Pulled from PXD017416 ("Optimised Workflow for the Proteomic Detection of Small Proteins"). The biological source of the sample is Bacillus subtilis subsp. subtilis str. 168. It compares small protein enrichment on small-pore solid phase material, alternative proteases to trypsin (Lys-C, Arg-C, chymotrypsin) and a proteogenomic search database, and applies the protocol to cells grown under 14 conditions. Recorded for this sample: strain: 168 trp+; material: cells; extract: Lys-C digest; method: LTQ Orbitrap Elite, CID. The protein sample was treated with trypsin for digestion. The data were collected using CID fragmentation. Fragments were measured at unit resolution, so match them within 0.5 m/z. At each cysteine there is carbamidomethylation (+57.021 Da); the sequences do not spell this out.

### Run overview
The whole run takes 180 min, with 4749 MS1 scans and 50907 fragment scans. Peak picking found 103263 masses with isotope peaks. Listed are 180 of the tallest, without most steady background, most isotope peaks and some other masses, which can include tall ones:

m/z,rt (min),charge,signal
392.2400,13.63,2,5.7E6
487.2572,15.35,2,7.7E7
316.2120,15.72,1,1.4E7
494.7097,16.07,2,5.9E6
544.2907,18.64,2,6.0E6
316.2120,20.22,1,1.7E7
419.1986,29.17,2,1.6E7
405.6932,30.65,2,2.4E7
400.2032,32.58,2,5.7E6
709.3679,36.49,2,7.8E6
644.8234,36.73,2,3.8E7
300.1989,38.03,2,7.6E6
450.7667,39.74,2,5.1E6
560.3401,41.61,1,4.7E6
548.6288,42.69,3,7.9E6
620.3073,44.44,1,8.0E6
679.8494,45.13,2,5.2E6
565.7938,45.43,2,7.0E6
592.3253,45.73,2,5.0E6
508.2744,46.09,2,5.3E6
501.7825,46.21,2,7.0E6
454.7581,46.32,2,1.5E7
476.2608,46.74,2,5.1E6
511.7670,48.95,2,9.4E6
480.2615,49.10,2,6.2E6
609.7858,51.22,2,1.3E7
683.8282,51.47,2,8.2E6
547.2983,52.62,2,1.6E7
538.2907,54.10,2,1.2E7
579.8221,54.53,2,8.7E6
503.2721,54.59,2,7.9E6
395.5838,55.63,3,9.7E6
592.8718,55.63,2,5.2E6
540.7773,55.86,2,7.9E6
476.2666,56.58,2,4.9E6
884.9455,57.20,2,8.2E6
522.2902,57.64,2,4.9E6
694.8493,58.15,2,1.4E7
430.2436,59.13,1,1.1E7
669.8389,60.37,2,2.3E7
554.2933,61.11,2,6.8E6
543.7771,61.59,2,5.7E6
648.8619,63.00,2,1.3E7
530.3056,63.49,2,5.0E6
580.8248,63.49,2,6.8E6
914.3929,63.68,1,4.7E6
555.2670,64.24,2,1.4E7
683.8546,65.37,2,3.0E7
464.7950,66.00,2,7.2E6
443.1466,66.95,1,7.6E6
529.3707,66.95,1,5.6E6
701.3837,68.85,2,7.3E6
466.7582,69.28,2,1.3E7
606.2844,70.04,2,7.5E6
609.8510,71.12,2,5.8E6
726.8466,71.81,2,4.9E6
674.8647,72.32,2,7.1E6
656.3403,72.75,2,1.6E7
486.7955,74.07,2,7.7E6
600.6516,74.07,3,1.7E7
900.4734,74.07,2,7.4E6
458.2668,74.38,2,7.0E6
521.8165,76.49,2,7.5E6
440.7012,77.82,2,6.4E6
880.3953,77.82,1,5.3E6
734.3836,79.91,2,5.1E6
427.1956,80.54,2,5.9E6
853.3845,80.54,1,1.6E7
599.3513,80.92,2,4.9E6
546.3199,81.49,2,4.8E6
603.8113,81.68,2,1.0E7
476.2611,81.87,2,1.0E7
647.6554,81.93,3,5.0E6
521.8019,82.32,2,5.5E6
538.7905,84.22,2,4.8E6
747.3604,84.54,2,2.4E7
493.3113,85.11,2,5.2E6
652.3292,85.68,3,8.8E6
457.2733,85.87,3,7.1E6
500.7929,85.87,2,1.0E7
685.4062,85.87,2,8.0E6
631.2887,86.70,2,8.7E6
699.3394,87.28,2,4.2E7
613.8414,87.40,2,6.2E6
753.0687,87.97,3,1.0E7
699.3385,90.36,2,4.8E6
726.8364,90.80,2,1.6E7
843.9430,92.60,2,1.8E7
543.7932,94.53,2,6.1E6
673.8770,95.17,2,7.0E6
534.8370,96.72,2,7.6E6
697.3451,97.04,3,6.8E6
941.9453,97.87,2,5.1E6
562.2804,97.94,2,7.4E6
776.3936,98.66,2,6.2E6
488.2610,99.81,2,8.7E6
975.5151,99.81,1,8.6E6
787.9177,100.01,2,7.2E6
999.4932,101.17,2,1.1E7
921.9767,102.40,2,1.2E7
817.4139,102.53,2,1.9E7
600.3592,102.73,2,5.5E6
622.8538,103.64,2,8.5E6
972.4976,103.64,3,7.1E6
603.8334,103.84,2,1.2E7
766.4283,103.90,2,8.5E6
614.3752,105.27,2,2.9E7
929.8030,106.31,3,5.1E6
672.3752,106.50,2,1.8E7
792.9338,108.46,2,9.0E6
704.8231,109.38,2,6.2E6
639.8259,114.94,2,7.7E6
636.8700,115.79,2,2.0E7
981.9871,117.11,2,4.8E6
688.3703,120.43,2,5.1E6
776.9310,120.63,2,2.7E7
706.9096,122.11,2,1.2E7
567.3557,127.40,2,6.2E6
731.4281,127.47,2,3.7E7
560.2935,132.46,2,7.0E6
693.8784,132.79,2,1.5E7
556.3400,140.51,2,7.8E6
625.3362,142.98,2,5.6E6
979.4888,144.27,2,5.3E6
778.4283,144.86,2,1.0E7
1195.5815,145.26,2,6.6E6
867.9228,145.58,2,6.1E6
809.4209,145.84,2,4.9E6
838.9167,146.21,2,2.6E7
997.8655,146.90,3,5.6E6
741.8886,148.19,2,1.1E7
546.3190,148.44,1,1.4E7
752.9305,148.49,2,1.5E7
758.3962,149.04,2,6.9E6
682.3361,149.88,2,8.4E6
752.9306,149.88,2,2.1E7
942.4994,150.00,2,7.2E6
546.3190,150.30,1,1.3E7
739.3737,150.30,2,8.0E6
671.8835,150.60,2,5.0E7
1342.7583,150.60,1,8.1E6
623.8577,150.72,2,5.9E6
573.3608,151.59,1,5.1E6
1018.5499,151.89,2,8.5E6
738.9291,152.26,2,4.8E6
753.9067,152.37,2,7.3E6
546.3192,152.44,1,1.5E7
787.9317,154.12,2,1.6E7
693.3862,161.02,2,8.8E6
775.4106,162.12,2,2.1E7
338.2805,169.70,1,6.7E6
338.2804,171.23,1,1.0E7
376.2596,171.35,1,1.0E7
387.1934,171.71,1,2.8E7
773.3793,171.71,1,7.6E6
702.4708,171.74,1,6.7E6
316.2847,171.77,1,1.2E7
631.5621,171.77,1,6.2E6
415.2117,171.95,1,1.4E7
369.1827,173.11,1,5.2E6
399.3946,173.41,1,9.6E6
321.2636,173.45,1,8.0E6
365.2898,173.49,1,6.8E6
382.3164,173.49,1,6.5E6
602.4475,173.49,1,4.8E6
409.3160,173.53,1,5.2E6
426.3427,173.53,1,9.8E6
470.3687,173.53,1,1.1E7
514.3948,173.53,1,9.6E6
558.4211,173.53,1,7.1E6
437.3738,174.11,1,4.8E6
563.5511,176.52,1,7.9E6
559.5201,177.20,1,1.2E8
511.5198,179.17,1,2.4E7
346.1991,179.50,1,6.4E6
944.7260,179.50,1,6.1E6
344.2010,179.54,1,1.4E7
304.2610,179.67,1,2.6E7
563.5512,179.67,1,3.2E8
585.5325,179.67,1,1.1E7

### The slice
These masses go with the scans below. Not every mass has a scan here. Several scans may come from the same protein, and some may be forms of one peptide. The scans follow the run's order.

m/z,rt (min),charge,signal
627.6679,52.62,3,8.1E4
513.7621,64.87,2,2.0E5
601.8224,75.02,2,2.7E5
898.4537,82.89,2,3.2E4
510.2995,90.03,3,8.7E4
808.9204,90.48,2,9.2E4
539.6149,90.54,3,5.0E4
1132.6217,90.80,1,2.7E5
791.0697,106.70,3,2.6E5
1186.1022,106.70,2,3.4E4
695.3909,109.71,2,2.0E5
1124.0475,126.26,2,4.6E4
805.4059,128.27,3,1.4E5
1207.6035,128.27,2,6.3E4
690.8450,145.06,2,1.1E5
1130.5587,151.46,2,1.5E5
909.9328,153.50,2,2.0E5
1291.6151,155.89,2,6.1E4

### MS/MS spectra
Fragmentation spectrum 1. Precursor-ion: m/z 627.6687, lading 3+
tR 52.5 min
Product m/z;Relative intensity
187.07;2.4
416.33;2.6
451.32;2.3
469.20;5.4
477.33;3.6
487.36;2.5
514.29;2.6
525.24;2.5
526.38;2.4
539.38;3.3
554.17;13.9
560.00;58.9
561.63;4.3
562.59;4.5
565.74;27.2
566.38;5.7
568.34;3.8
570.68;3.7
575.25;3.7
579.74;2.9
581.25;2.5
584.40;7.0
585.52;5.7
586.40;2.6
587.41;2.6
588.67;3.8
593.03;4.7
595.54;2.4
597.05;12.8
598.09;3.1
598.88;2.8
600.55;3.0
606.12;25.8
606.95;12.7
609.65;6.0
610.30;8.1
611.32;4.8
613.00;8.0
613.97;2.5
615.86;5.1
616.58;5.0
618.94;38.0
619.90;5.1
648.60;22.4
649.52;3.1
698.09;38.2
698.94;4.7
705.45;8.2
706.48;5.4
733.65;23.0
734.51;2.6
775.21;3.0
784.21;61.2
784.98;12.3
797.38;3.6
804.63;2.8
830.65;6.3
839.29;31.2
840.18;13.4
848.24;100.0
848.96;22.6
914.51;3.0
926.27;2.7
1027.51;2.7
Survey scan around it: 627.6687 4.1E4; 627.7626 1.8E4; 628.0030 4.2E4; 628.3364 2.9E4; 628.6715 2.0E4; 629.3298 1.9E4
Putative IDs:
- SVQTAVGDRYVVEAMKK | 99%
Interpreted peaks:
m/z 477.33: y4
m/z 606.12: y5
m/z 705.45: y6
m/z 648.60: y11 2+
m/z 698.09: y12 2+
m/z 733.65: y13 2+
m/z 784.21: y14 2+
m/z 848.24: y15 2+
m/z 565.74: y15 3+
m/z 187.07: b2
m/z 416.33: b4
m/z 487.36: b5
m/z 914.51: b9
m/z 539.38: b10 2+
m/z 469.20: b5-H2O
m/z 568.34: b6-H2O
m/z 606.95: y5 iso1

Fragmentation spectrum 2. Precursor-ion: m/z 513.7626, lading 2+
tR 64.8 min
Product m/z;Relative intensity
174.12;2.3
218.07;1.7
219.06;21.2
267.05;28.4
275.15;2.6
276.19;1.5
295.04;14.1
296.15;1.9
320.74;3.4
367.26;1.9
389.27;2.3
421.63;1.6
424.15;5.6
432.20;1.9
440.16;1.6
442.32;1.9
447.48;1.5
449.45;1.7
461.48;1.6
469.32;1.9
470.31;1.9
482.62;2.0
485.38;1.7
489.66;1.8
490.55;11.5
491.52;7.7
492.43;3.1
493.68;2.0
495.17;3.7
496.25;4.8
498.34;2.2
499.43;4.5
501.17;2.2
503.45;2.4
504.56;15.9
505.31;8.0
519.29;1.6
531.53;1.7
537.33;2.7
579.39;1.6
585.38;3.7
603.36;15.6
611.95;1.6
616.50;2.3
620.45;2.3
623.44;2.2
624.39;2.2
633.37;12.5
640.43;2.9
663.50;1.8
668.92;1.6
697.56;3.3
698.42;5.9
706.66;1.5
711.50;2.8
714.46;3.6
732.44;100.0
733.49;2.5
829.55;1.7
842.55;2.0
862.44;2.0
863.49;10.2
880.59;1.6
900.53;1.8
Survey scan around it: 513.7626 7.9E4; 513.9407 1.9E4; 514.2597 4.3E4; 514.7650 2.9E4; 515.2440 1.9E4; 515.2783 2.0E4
Putative IDs:
- YMELTIEK | 99%
Interpreted peaks:
m/z 389.27: y3
m/z 603.36: y5
m/z 732.44: y6
m/z 863.49: y7
m/z 295.04: b2
m/z 424.15: b3
m/z 537.33: b4
m/z 585.38: y5-H2O
m/z 714.46: y6-H2O
m/z 267.05: a2
m/z 504.56: p-H2O 2+

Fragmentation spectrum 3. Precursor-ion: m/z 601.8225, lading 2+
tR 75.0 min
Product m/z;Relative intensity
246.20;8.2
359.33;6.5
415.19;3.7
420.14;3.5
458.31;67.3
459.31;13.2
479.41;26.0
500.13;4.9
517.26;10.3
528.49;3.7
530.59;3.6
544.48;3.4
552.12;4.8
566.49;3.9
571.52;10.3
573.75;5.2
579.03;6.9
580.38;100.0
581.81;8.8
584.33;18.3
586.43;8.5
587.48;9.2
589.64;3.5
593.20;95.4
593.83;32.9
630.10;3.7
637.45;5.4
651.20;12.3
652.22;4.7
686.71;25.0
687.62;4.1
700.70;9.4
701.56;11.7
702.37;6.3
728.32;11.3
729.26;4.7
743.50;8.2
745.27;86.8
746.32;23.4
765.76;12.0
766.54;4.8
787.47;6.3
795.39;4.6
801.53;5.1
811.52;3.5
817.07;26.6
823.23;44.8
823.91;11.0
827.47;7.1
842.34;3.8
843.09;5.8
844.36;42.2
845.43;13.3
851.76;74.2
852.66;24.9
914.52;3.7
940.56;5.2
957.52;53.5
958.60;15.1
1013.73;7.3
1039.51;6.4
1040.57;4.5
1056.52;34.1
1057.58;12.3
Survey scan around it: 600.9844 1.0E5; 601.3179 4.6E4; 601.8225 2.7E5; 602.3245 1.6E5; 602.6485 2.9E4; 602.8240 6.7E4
Putative IDs:
- (+43.01)-SDRDLDVLVK | 25%
Interpreted peaks:
m/z 246.20: y2
m/z 359.33: y3
m/z 458.31: y4
m/z 801.53: y7
m/z 957.52: y8
m/z 517.26: b4
m/z 745.27: b6
m/z 844.36: b7
m/z 1056.52: b9
m/z 500.13: b4-NH3
m/z 728.32: b6-NH3
m/z 827.47: b7-NH3
m/z 1039.51: b9-NH3
m/z 479.41: y8 2+ or b8 2+
m/z 593.20: p-H2O 2+
m/z 459.31: y4 iso1
m/z 729.26: b6-NH3 iso1
m/z 746.32: b6 iso1
m/z 845.43: b7 iso1
m/z 958.60: y8 iso1
m/z 1040.57: b9-NH3 iso1
m/z 1057.58: b9 iso1

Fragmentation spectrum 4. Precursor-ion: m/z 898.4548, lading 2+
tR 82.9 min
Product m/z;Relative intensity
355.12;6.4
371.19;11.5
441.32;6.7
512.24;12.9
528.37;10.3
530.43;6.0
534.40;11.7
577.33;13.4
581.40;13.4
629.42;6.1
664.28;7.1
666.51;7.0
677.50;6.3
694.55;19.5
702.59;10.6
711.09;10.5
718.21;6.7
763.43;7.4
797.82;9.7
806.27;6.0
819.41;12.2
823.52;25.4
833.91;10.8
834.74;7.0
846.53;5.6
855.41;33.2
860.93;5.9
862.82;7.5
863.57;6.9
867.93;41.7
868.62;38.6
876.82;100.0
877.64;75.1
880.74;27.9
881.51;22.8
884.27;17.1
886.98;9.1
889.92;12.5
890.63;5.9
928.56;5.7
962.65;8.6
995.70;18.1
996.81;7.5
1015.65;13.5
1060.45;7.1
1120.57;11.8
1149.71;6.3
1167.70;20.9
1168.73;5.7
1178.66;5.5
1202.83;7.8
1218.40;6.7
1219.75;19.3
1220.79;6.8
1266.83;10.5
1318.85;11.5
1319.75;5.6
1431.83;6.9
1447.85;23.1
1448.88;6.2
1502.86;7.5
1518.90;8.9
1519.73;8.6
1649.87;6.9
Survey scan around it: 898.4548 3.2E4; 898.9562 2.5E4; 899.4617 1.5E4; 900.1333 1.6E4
Putative IDs:
- (+43.01)-SVQTAVGDRYVVEAMK | 75%
Interpreted peaks:
m/z 577.33: y5
m/z 995.70: y8
m/z 1167.70: y10
m/z 1266.83: y11
m/z 530.43: b5
m/z 629.42: b6
m/z 1120.57: b10
m/z 1219.75: b11
m/z 1318.85: b12
m/z 1447.85: b13
m/z 1518.90: b14
m/z 1649.87: b15
m/z 1149.71: y10-H2O
m/z 711.09: y13-H2O 2+
m/z 441.32: b4-H2O
m/z 512.24: b5-H2O
m/z 1202.83: b11-NH3
m/z 996.81: y8 iso1
m/z 1168.73: y10 iso1
m/z 1220.79: b11 iso1
m/z 1448.88: b13 iso1
m/z 1519.73: b14 iso1

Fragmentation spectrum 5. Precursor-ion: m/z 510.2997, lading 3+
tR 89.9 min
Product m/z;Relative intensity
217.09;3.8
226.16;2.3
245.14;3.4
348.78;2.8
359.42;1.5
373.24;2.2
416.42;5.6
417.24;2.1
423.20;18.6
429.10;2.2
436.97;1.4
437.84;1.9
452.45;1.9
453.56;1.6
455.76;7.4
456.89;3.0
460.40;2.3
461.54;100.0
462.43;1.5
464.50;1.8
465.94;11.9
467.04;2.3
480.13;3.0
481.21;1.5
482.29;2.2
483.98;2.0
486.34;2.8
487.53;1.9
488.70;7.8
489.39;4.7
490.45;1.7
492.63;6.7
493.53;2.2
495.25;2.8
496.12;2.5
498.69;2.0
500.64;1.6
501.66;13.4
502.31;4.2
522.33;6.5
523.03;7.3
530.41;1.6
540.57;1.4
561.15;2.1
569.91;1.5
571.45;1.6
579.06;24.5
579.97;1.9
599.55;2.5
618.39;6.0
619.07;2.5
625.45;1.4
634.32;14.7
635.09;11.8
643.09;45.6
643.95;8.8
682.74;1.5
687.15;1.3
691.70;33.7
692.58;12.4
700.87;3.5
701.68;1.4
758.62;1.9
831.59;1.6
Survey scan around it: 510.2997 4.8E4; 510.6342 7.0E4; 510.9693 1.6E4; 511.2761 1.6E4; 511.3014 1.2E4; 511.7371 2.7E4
Putative IDs:
- FPQLLVNVRVTDK | 99%
Interpreted peaks:
m/z 618.39: y5
m/z 416.42: y7 2+
m/z 465.94: y8 2+
m/z 522.33: y9 2+
m/z 579.06: y10 2+
m/z 643.09: y11 2+
m/z 691.70: y12 2+
m/z 461.54: y12 3+
m/z 373.24: b3
m/z 486.34: b4
m/z 599.55: b5
m/z 423.20: y11-H2O 3+
m/z 217.09: a2

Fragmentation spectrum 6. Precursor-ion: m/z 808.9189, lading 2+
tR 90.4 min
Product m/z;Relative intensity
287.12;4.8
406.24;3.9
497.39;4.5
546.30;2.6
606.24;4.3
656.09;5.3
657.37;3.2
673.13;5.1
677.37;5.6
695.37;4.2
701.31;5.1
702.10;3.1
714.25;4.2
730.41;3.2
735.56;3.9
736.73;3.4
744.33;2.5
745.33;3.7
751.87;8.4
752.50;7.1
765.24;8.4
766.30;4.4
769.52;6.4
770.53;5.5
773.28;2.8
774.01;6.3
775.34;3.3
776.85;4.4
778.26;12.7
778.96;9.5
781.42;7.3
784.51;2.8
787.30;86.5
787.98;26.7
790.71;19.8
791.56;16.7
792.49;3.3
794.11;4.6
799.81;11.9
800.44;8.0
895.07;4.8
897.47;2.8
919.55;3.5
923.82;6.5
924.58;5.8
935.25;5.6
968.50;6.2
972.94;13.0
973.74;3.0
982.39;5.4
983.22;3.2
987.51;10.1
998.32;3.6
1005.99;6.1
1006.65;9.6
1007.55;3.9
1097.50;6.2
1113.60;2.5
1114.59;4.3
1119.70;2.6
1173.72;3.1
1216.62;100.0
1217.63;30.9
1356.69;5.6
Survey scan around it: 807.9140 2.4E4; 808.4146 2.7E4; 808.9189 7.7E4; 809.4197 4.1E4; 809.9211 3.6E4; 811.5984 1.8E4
Putative IDs:
- (+43.01)-ATGKPLSELAAEMQK | 85%
Interpreted peaks:
m/z 406.24: y3
m/z 606.24: y5
m/z 677.37: y6
m/z 790.71: y7
m/z 919.55: y8
m/z 1006.65: y9
m/z 1119.70: y10
m/z 1216.62: y11
m/z 673.13: y12 2+
m/z 751.87: y14 2+
m/z 799.81: p-H2O 2+
m/z 1007.55: y9 iso1
m/z 1217.63: y11 iso1

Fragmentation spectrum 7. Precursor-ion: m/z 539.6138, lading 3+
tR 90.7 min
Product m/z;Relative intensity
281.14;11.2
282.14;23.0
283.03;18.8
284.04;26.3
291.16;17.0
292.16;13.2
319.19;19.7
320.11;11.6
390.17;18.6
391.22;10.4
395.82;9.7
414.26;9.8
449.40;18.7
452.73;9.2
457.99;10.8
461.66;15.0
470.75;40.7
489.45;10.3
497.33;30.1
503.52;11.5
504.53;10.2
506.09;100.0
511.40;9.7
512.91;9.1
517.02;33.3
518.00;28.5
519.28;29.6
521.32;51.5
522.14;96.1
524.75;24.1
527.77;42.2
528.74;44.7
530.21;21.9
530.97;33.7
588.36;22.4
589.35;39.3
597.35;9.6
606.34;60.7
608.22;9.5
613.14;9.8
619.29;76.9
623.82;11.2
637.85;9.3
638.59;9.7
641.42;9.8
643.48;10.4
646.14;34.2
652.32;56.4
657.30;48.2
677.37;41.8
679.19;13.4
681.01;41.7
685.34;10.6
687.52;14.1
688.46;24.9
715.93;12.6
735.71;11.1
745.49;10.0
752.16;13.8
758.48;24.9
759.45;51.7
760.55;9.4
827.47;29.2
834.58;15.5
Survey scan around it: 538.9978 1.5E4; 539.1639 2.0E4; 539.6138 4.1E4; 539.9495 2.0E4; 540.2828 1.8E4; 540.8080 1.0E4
Putative IDs: no peptide assigned

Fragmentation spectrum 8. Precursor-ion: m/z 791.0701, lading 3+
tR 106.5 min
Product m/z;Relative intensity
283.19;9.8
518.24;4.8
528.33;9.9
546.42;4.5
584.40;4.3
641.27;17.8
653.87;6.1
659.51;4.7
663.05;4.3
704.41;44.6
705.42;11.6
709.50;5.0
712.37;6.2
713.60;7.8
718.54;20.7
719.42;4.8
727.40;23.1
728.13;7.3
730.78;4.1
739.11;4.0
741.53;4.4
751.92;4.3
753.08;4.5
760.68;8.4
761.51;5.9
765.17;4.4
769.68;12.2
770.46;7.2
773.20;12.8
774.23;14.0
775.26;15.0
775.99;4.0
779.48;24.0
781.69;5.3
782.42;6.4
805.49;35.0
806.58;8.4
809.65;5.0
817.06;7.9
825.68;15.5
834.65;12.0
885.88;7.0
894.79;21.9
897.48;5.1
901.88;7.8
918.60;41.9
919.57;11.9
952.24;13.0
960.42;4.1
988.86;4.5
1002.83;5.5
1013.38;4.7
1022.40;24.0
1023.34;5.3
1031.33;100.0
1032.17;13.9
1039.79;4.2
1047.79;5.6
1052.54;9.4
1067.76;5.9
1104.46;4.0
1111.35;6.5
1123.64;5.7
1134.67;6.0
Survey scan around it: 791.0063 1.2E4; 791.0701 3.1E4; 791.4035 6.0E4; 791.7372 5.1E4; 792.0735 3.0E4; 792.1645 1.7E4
Putative IDs:
- YFGTDGVRGVANSELTPELAFK | 99%
Interpreted peaks:
m/z 704.41: y6
m/z 805.49: y7
m/z 918.60: y8
m/z 1134.67: y10
m/z 894.79: y17 2+
m/z 952.24: y18 2+
m/z 1031.33: y20 2+
m/z 584.40: b5
m/z 641.27: b6
m/z 1052.54: b10
m/z 1123.64: b11
m/z 727.40: b14 2+
m/z 834.65: b16 2+
m/z 718.54: b14-H2O 2+
m/z 825.68: b16-H2O 2+
m/z 283.19: a2
m/z 712.37: a7
m/z 705.42: y6 iso1
m/z 806.58: y7 iso1
m/z 919.57: y8 iso1

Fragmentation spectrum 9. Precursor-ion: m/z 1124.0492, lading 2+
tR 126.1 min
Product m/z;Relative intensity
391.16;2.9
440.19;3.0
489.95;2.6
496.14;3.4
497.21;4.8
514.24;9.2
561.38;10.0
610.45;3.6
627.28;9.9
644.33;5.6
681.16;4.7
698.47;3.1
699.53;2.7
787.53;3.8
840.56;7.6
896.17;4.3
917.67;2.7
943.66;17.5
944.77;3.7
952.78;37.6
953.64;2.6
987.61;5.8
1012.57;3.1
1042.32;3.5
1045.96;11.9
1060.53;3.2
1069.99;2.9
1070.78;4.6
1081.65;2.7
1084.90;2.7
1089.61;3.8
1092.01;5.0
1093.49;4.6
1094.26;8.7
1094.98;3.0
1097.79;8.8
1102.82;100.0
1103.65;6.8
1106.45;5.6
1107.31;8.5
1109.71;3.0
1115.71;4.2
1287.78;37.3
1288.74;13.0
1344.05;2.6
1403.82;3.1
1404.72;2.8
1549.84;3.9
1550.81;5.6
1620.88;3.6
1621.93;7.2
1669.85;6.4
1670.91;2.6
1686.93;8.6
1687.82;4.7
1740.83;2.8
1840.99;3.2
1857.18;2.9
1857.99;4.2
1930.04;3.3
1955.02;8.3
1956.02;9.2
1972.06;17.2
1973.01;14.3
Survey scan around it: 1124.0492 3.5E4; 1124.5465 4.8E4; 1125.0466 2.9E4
Putative IDs:
- (+43.01)-NADLGLAFDGDGDRLIAVDEK | 35%
- (+43.01)-NADIGLAFDGDGDRLIAVDEK | 35%
Interpreted peaks (best match):
m/z 391.16: y3
m/z 561.38: y5
m/z 787.53: y7
m/z 943.66: y8
m/z 1115.71: y10
m/z 1287.78: y12
m/z 644.33: y12 2+
m/z 1549.84: y14
m/z 1620.88: y15
m/z 896.17: y17 2+
m/z 952.78: y18 2+
m/z 1045.96: y20 2+
m/z 514.24: b5
m/z 627.28: b6
m/z 698.47: b7
m/z 1686.93: b16
m/z 1972.06: b19
m/z 1097.79: y10-H2O
m/z 440.19: b4-NH3
m/z 497.21: b5-NH3
m/z 610.45: b6-NH3
m/z 1669.85: b16-NH3
m/z 1740.83: b17-NH3
m/z 1955.02: b19-NH3
m/z 944.77: y8 iso1
m/z 1288.74: y12 iso1
m/z 1670.91: b16-NH3 iso1
m/z 1687.82: b16 iso1
m/z 1956.02: b19-NH3 iso1
m/z 1973.01: b19 iso1

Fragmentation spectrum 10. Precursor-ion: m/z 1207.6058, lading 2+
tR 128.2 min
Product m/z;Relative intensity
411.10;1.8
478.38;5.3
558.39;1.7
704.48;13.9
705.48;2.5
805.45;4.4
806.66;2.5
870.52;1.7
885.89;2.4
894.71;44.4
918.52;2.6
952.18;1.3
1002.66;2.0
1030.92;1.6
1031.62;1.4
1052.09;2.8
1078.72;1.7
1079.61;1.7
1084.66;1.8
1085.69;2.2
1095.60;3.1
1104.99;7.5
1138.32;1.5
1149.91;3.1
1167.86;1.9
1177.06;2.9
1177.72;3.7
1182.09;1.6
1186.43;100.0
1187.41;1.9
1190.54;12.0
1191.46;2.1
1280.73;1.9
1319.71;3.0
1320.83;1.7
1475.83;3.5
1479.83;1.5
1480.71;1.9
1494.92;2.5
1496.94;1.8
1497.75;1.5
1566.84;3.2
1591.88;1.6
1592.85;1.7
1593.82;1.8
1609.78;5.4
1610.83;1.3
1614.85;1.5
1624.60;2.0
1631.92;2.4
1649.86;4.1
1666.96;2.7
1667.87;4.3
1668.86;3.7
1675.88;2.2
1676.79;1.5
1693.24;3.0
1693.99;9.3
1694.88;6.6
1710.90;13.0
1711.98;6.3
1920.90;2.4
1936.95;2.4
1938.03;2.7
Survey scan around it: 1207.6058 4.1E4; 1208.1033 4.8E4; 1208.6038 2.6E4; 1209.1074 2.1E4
Relative to scan 8, the neutral mass is about 43.01 Da heavier. Recurring here: that scan's y6, y7, y8 and y17 2+. Shifted by that mass: that scan's b10 to 1095.60.
Putative IDs:
- (+43.01)-YFGTDGVRGVANSELTPELAFK | 85%
Interpreted peaks:
m/z 478.38: y4
m/z 704.48: y6
m/z 805.45: y7
m/z 918.52: y8
m/z 1319.71: y12
m/z 1475.83: y14
m/z 1631.92: y15
m/z 894.71: y17 2+
m/z 1002.66: y19 2+
m/z 1095.60: b10
m/z 1609.78: b15
m/z 1710.90: b16
m/z 1936.95: b18
m/z 1693.99: b16-NH3
m/z 705.48: y6 iso1
m/z 1320.83: y12 iso1
m/z 1610.83: b15 iso1
m/z 1694.88: b16-NH3 iso1
m/z 1711.98: b16 iso1
m/z 1938.03: b18 iso1

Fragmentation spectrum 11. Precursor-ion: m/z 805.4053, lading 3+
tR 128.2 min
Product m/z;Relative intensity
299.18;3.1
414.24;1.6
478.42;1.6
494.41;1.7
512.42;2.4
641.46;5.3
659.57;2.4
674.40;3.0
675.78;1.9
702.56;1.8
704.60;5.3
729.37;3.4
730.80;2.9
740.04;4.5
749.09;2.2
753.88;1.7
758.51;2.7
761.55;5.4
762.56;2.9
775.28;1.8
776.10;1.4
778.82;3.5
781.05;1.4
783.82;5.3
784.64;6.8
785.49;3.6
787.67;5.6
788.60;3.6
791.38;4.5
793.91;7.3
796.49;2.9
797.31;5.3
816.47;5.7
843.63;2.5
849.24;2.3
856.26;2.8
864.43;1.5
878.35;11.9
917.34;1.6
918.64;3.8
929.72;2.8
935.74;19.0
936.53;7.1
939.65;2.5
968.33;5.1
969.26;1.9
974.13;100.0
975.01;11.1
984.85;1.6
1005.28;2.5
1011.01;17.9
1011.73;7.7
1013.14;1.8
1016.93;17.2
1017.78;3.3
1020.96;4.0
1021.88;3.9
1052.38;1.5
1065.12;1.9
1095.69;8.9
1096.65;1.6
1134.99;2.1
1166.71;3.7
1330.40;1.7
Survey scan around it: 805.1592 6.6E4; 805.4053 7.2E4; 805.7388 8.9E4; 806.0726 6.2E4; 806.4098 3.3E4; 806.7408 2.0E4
Putative IDs:
- (+43.01)-YFGTDGVRGVANSELTPELAFK | 35%
Interpreted peaks:
m/z 478.42: y4
m/z 704.60: y6
m/z 918.64: y8
m/z 512.42: b4
m/z 939.65: b8
m/z 1095.69: b10
m/z 1166.71: b11
m/z 749.09: b14 2+
m/z 856.26: b16 2+
m/z 787.67: y7-H2O
m/z 740.04: b14-H2O 2+
m/z 796.49: b15-H2O 2+
m/z 1016.93: b19-H2O 2+ or b19-NH3 2+
m/z 1096.65: b10 iso1

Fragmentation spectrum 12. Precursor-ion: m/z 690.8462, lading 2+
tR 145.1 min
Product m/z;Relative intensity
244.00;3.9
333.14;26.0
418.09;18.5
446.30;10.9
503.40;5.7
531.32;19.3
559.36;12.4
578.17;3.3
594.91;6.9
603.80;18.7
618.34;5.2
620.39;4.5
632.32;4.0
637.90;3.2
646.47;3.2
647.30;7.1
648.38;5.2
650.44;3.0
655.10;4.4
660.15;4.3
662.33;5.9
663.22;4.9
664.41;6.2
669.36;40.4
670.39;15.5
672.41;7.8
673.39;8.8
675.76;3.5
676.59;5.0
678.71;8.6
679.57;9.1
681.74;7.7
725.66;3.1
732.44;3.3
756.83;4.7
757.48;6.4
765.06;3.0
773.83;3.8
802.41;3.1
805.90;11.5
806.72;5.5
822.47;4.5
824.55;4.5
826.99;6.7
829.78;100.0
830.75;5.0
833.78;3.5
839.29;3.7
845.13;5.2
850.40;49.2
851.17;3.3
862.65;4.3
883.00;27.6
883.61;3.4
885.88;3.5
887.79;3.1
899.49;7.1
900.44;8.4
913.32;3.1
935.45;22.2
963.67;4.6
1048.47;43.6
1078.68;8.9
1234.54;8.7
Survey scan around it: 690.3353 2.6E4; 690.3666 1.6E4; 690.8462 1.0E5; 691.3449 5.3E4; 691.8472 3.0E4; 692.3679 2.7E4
Putative IDs:
- (+43.01)-MQDLYQLIGEK | 90%
Interpreted peaks:
m/z 333.14: y3
m/z 446.30: y4
m/z 559.36: y5
m/z 850.40: y7
m/z 963.67: y8
m/z 1078.68: y9
m/z 603.80: y10 2+
m/z 418.09: b3
m/z 531.32: b4
m/z 822.47: b6
m/z 935.45: b7
m/z 1048.47: b8
m/z 1234.54: b10
m/z 669.36: y6-H2O

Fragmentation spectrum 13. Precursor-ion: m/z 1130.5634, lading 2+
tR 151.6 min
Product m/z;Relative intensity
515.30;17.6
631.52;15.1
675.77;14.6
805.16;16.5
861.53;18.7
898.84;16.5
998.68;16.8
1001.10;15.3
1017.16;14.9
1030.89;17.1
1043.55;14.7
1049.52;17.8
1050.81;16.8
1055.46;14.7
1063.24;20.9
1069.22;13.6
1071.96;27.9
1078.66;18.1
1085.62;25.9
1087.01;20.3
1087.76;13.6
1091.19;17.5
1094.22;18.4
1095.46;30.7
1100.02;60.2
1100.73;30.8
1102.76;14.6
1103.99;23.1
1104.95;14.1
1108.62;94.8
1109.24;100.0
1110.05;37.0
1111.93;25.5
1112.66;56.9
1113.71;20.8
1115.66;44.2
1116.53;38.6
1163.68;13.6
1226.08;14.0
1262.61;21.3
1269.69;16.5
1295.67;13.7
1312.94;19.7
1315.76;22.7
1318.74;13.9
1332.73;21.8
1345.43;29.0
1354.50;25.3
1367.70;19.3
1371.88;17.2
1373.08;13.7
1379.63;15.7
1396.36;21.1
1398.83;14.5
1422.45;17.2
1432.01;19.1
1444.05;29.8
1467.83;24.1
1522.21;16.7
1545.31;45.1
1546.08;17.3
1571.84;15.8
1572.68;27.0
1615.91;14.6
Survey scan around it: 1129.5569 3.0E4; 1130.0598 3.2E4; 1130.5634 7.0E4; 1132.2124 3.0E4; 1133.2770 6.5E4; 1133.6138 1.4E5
Putative IDs:
- DDTVVSTVMSNLGFYKALEK(+43.01) | 35%
Interpreted peaks:
m/z 631.52: y5
m/z 998.68: y8
m/z 1111.93: y9
m/z 1226.08: y10
m/z 1312.94: y11
m/z 1444.05: y12

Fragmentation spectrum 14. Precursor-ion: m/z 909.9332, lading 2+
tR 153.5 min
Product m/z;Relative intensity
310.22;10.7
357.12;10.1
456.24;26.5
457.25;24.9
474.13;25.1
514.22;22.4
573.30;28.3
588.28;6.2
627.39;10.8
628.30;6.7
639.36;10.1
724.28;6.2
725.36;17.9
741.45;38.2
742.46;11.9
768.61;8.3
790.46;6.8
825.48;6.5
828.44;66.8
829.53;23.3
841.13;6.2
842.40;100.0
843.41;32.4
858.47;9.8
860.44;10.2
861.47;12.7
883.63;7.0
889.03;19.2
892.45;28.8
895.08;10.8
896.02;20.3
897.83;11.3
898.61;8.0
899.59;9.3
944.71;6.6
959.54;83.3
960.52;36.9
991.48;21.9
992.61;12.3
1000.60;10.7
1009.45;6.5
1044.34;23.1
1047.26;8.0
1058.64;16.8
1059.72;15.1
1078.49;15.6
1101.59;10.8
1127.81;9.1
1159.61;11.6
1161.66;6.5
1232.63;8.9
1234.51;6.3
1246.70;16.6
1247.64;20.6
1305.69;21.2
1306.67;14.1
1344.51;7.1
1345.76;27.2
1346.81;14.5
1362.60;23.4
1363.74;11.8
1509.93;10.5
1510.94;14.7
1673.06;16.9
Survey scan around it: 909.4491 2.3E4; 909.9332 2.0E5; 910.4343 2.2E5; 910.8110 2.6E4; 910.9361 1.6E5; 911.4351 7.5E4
Putative IDs:
- (+43.01)-DDTVVSTVMSNLGFYK | 90%
Interpreted peaks:
m/z 310.22: y2
m/z 457.25: y3
m/z 514.22: y4
m/z 627.39: y5
m/z 741.45: y6
m/z 828.44: y7
m/z 959.54: y8
m/z 1058.64: y9
m/z 1159.61: y10
m/z 1246.70: y11
m/z 1345.76: y12
m/z 474.13: b4
m/z 573.30: b5
m/z 860.44: b8
m/z 991.48: b9
m/z 1078.49: b10
m/z 1305.69: b12
m/z 1362.60: b13
m/z 724.28: y6-NH3
m/z 357.12: b3-H2O
m/z 456.24: b4-H2O
m/z 842.40: b8-H2O
m/z 742.46: y6 iso1
m/z 829.53: y7 iso1
m/z 843.41: b8-H2O iso1
m/z 960.52: y8 iso1
m/z 992.61: b9 iso1
m/z 1306.67: b12 iso1
m/z 1346.81: y12 iso1
m/z 1363.74: b13 iso1

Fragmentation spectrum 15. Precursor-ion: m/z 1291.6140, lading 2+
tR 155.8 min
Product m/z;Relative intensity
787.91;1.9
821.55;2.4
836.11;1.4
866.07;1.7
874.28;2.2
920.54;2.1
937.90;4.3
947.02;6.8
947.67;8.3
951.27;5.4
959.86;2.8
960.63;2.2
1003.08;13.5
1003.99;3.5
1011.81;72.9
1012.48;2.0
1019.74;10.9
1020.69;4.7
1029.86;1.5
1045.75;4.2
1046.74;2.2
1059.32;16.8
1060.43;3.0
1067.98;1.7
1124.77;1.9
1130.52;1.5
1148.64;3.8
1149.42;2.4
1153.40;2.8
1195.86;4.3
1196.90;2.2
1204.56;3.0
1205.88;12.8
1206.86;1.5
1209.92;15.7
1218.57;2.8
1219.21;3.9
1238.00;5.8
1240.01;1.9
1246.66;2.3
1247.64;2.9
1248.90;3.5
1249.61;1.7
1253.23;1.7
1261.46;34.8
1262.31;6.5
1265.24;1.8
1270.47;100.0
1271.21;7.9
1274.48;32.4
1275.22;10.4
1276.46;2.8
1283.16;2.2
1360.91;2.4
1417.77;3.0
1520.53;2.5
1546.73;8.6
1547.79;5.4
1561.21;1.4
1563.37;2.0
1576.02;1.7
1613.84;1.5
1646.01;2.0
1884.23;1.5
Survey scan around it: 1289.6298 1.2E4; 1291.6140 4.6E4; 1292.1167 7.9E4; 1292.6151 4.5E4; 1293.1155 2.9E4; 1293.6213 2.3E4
Putative IDs:
- (+43.01)-ELCDEYVNRIVEVVRSEMGLE | 85%
Interpreted peaks:
m/z 821.55: y7
m/z 920.54: y8
m/z 1019.74: y9
m/z 1148.64: y10
m/z 1247.64: y11
m/z 1360.91: y12
m/z 947.02: y16 2+
m/z 1011.81: y17 2+
m/z 1205.88: y20 2+
m/z 1204.56: b9-H2O
m/z 1417.77: b11-NH3
m/z 1546.73: b12-NH3
m/z 1020.69: y9 iso1
m/z 1547.79: b12-NH3 iso1

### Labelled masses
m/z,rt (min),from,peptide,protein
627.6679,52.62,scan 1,SVQTAVGDRYVVEAMKK,glmM
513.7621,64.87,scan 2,YMELTIEK,purS
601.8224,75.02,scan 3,(+43.01)-SDRDLDVLVK (only a guess),"purS, if the peptide is right"
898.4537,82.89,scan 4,(+43.01)-SVQTAVGDRYVVEAMK (uncertain),"glmM, if the peptide is right"
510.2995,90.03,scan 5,FPQLLVNVRVTDK,glmM
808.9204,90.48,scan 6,(+43.01)-ATGKPLSELAAEMQK,glmM
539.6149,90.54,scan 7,unlabelled,-
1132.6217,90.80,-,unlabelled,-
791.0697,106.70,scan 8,YFGTDGVRGVANSELTPELAFK,glmM
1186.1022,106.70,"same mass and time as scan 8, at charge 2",YFGTDGVRGVANSELTPELAFK,glmM
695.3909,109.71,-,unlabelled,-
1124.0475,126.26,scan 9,(+43.01)-NADLGLAFDGDGDRLIAVDEK (only a guess),"glmM, if the peptide is right"
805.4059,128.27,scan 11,(+43.01)-YFGTDGVRGVANSELTPELAFK (only a guess),"glmM, if the peptide is right"
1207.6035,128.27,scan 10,(+43.01)-YFGTDGVRGVANSELTPELAFK,glmM
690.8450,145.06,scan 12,(+43.01)-MQDLYQLIGEK,yezG
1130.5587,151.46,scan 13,DDTVVSTVMSNLGFYKALEK(+43.01) (only a guess),"glmM, if the peptide is right"
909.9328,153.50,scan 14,(+43.01)-DDTVVSTVMSNLGFYK,glmM
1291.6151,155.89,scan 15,(+43.01)-ELCDEYVNRIVEVVRSEMGLE,glmM

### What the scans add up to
- Scans 1, 5, 6, 8, 10, 14 and 15: 6 peptides of Phosphoglucosamine mutase (glmM, O34824). These scans cover residues 4-25, 277-292, 301-317, 354-381 and 428-448 of its 448 residues. Scans 4, 9, 11 and 13 may belong here too.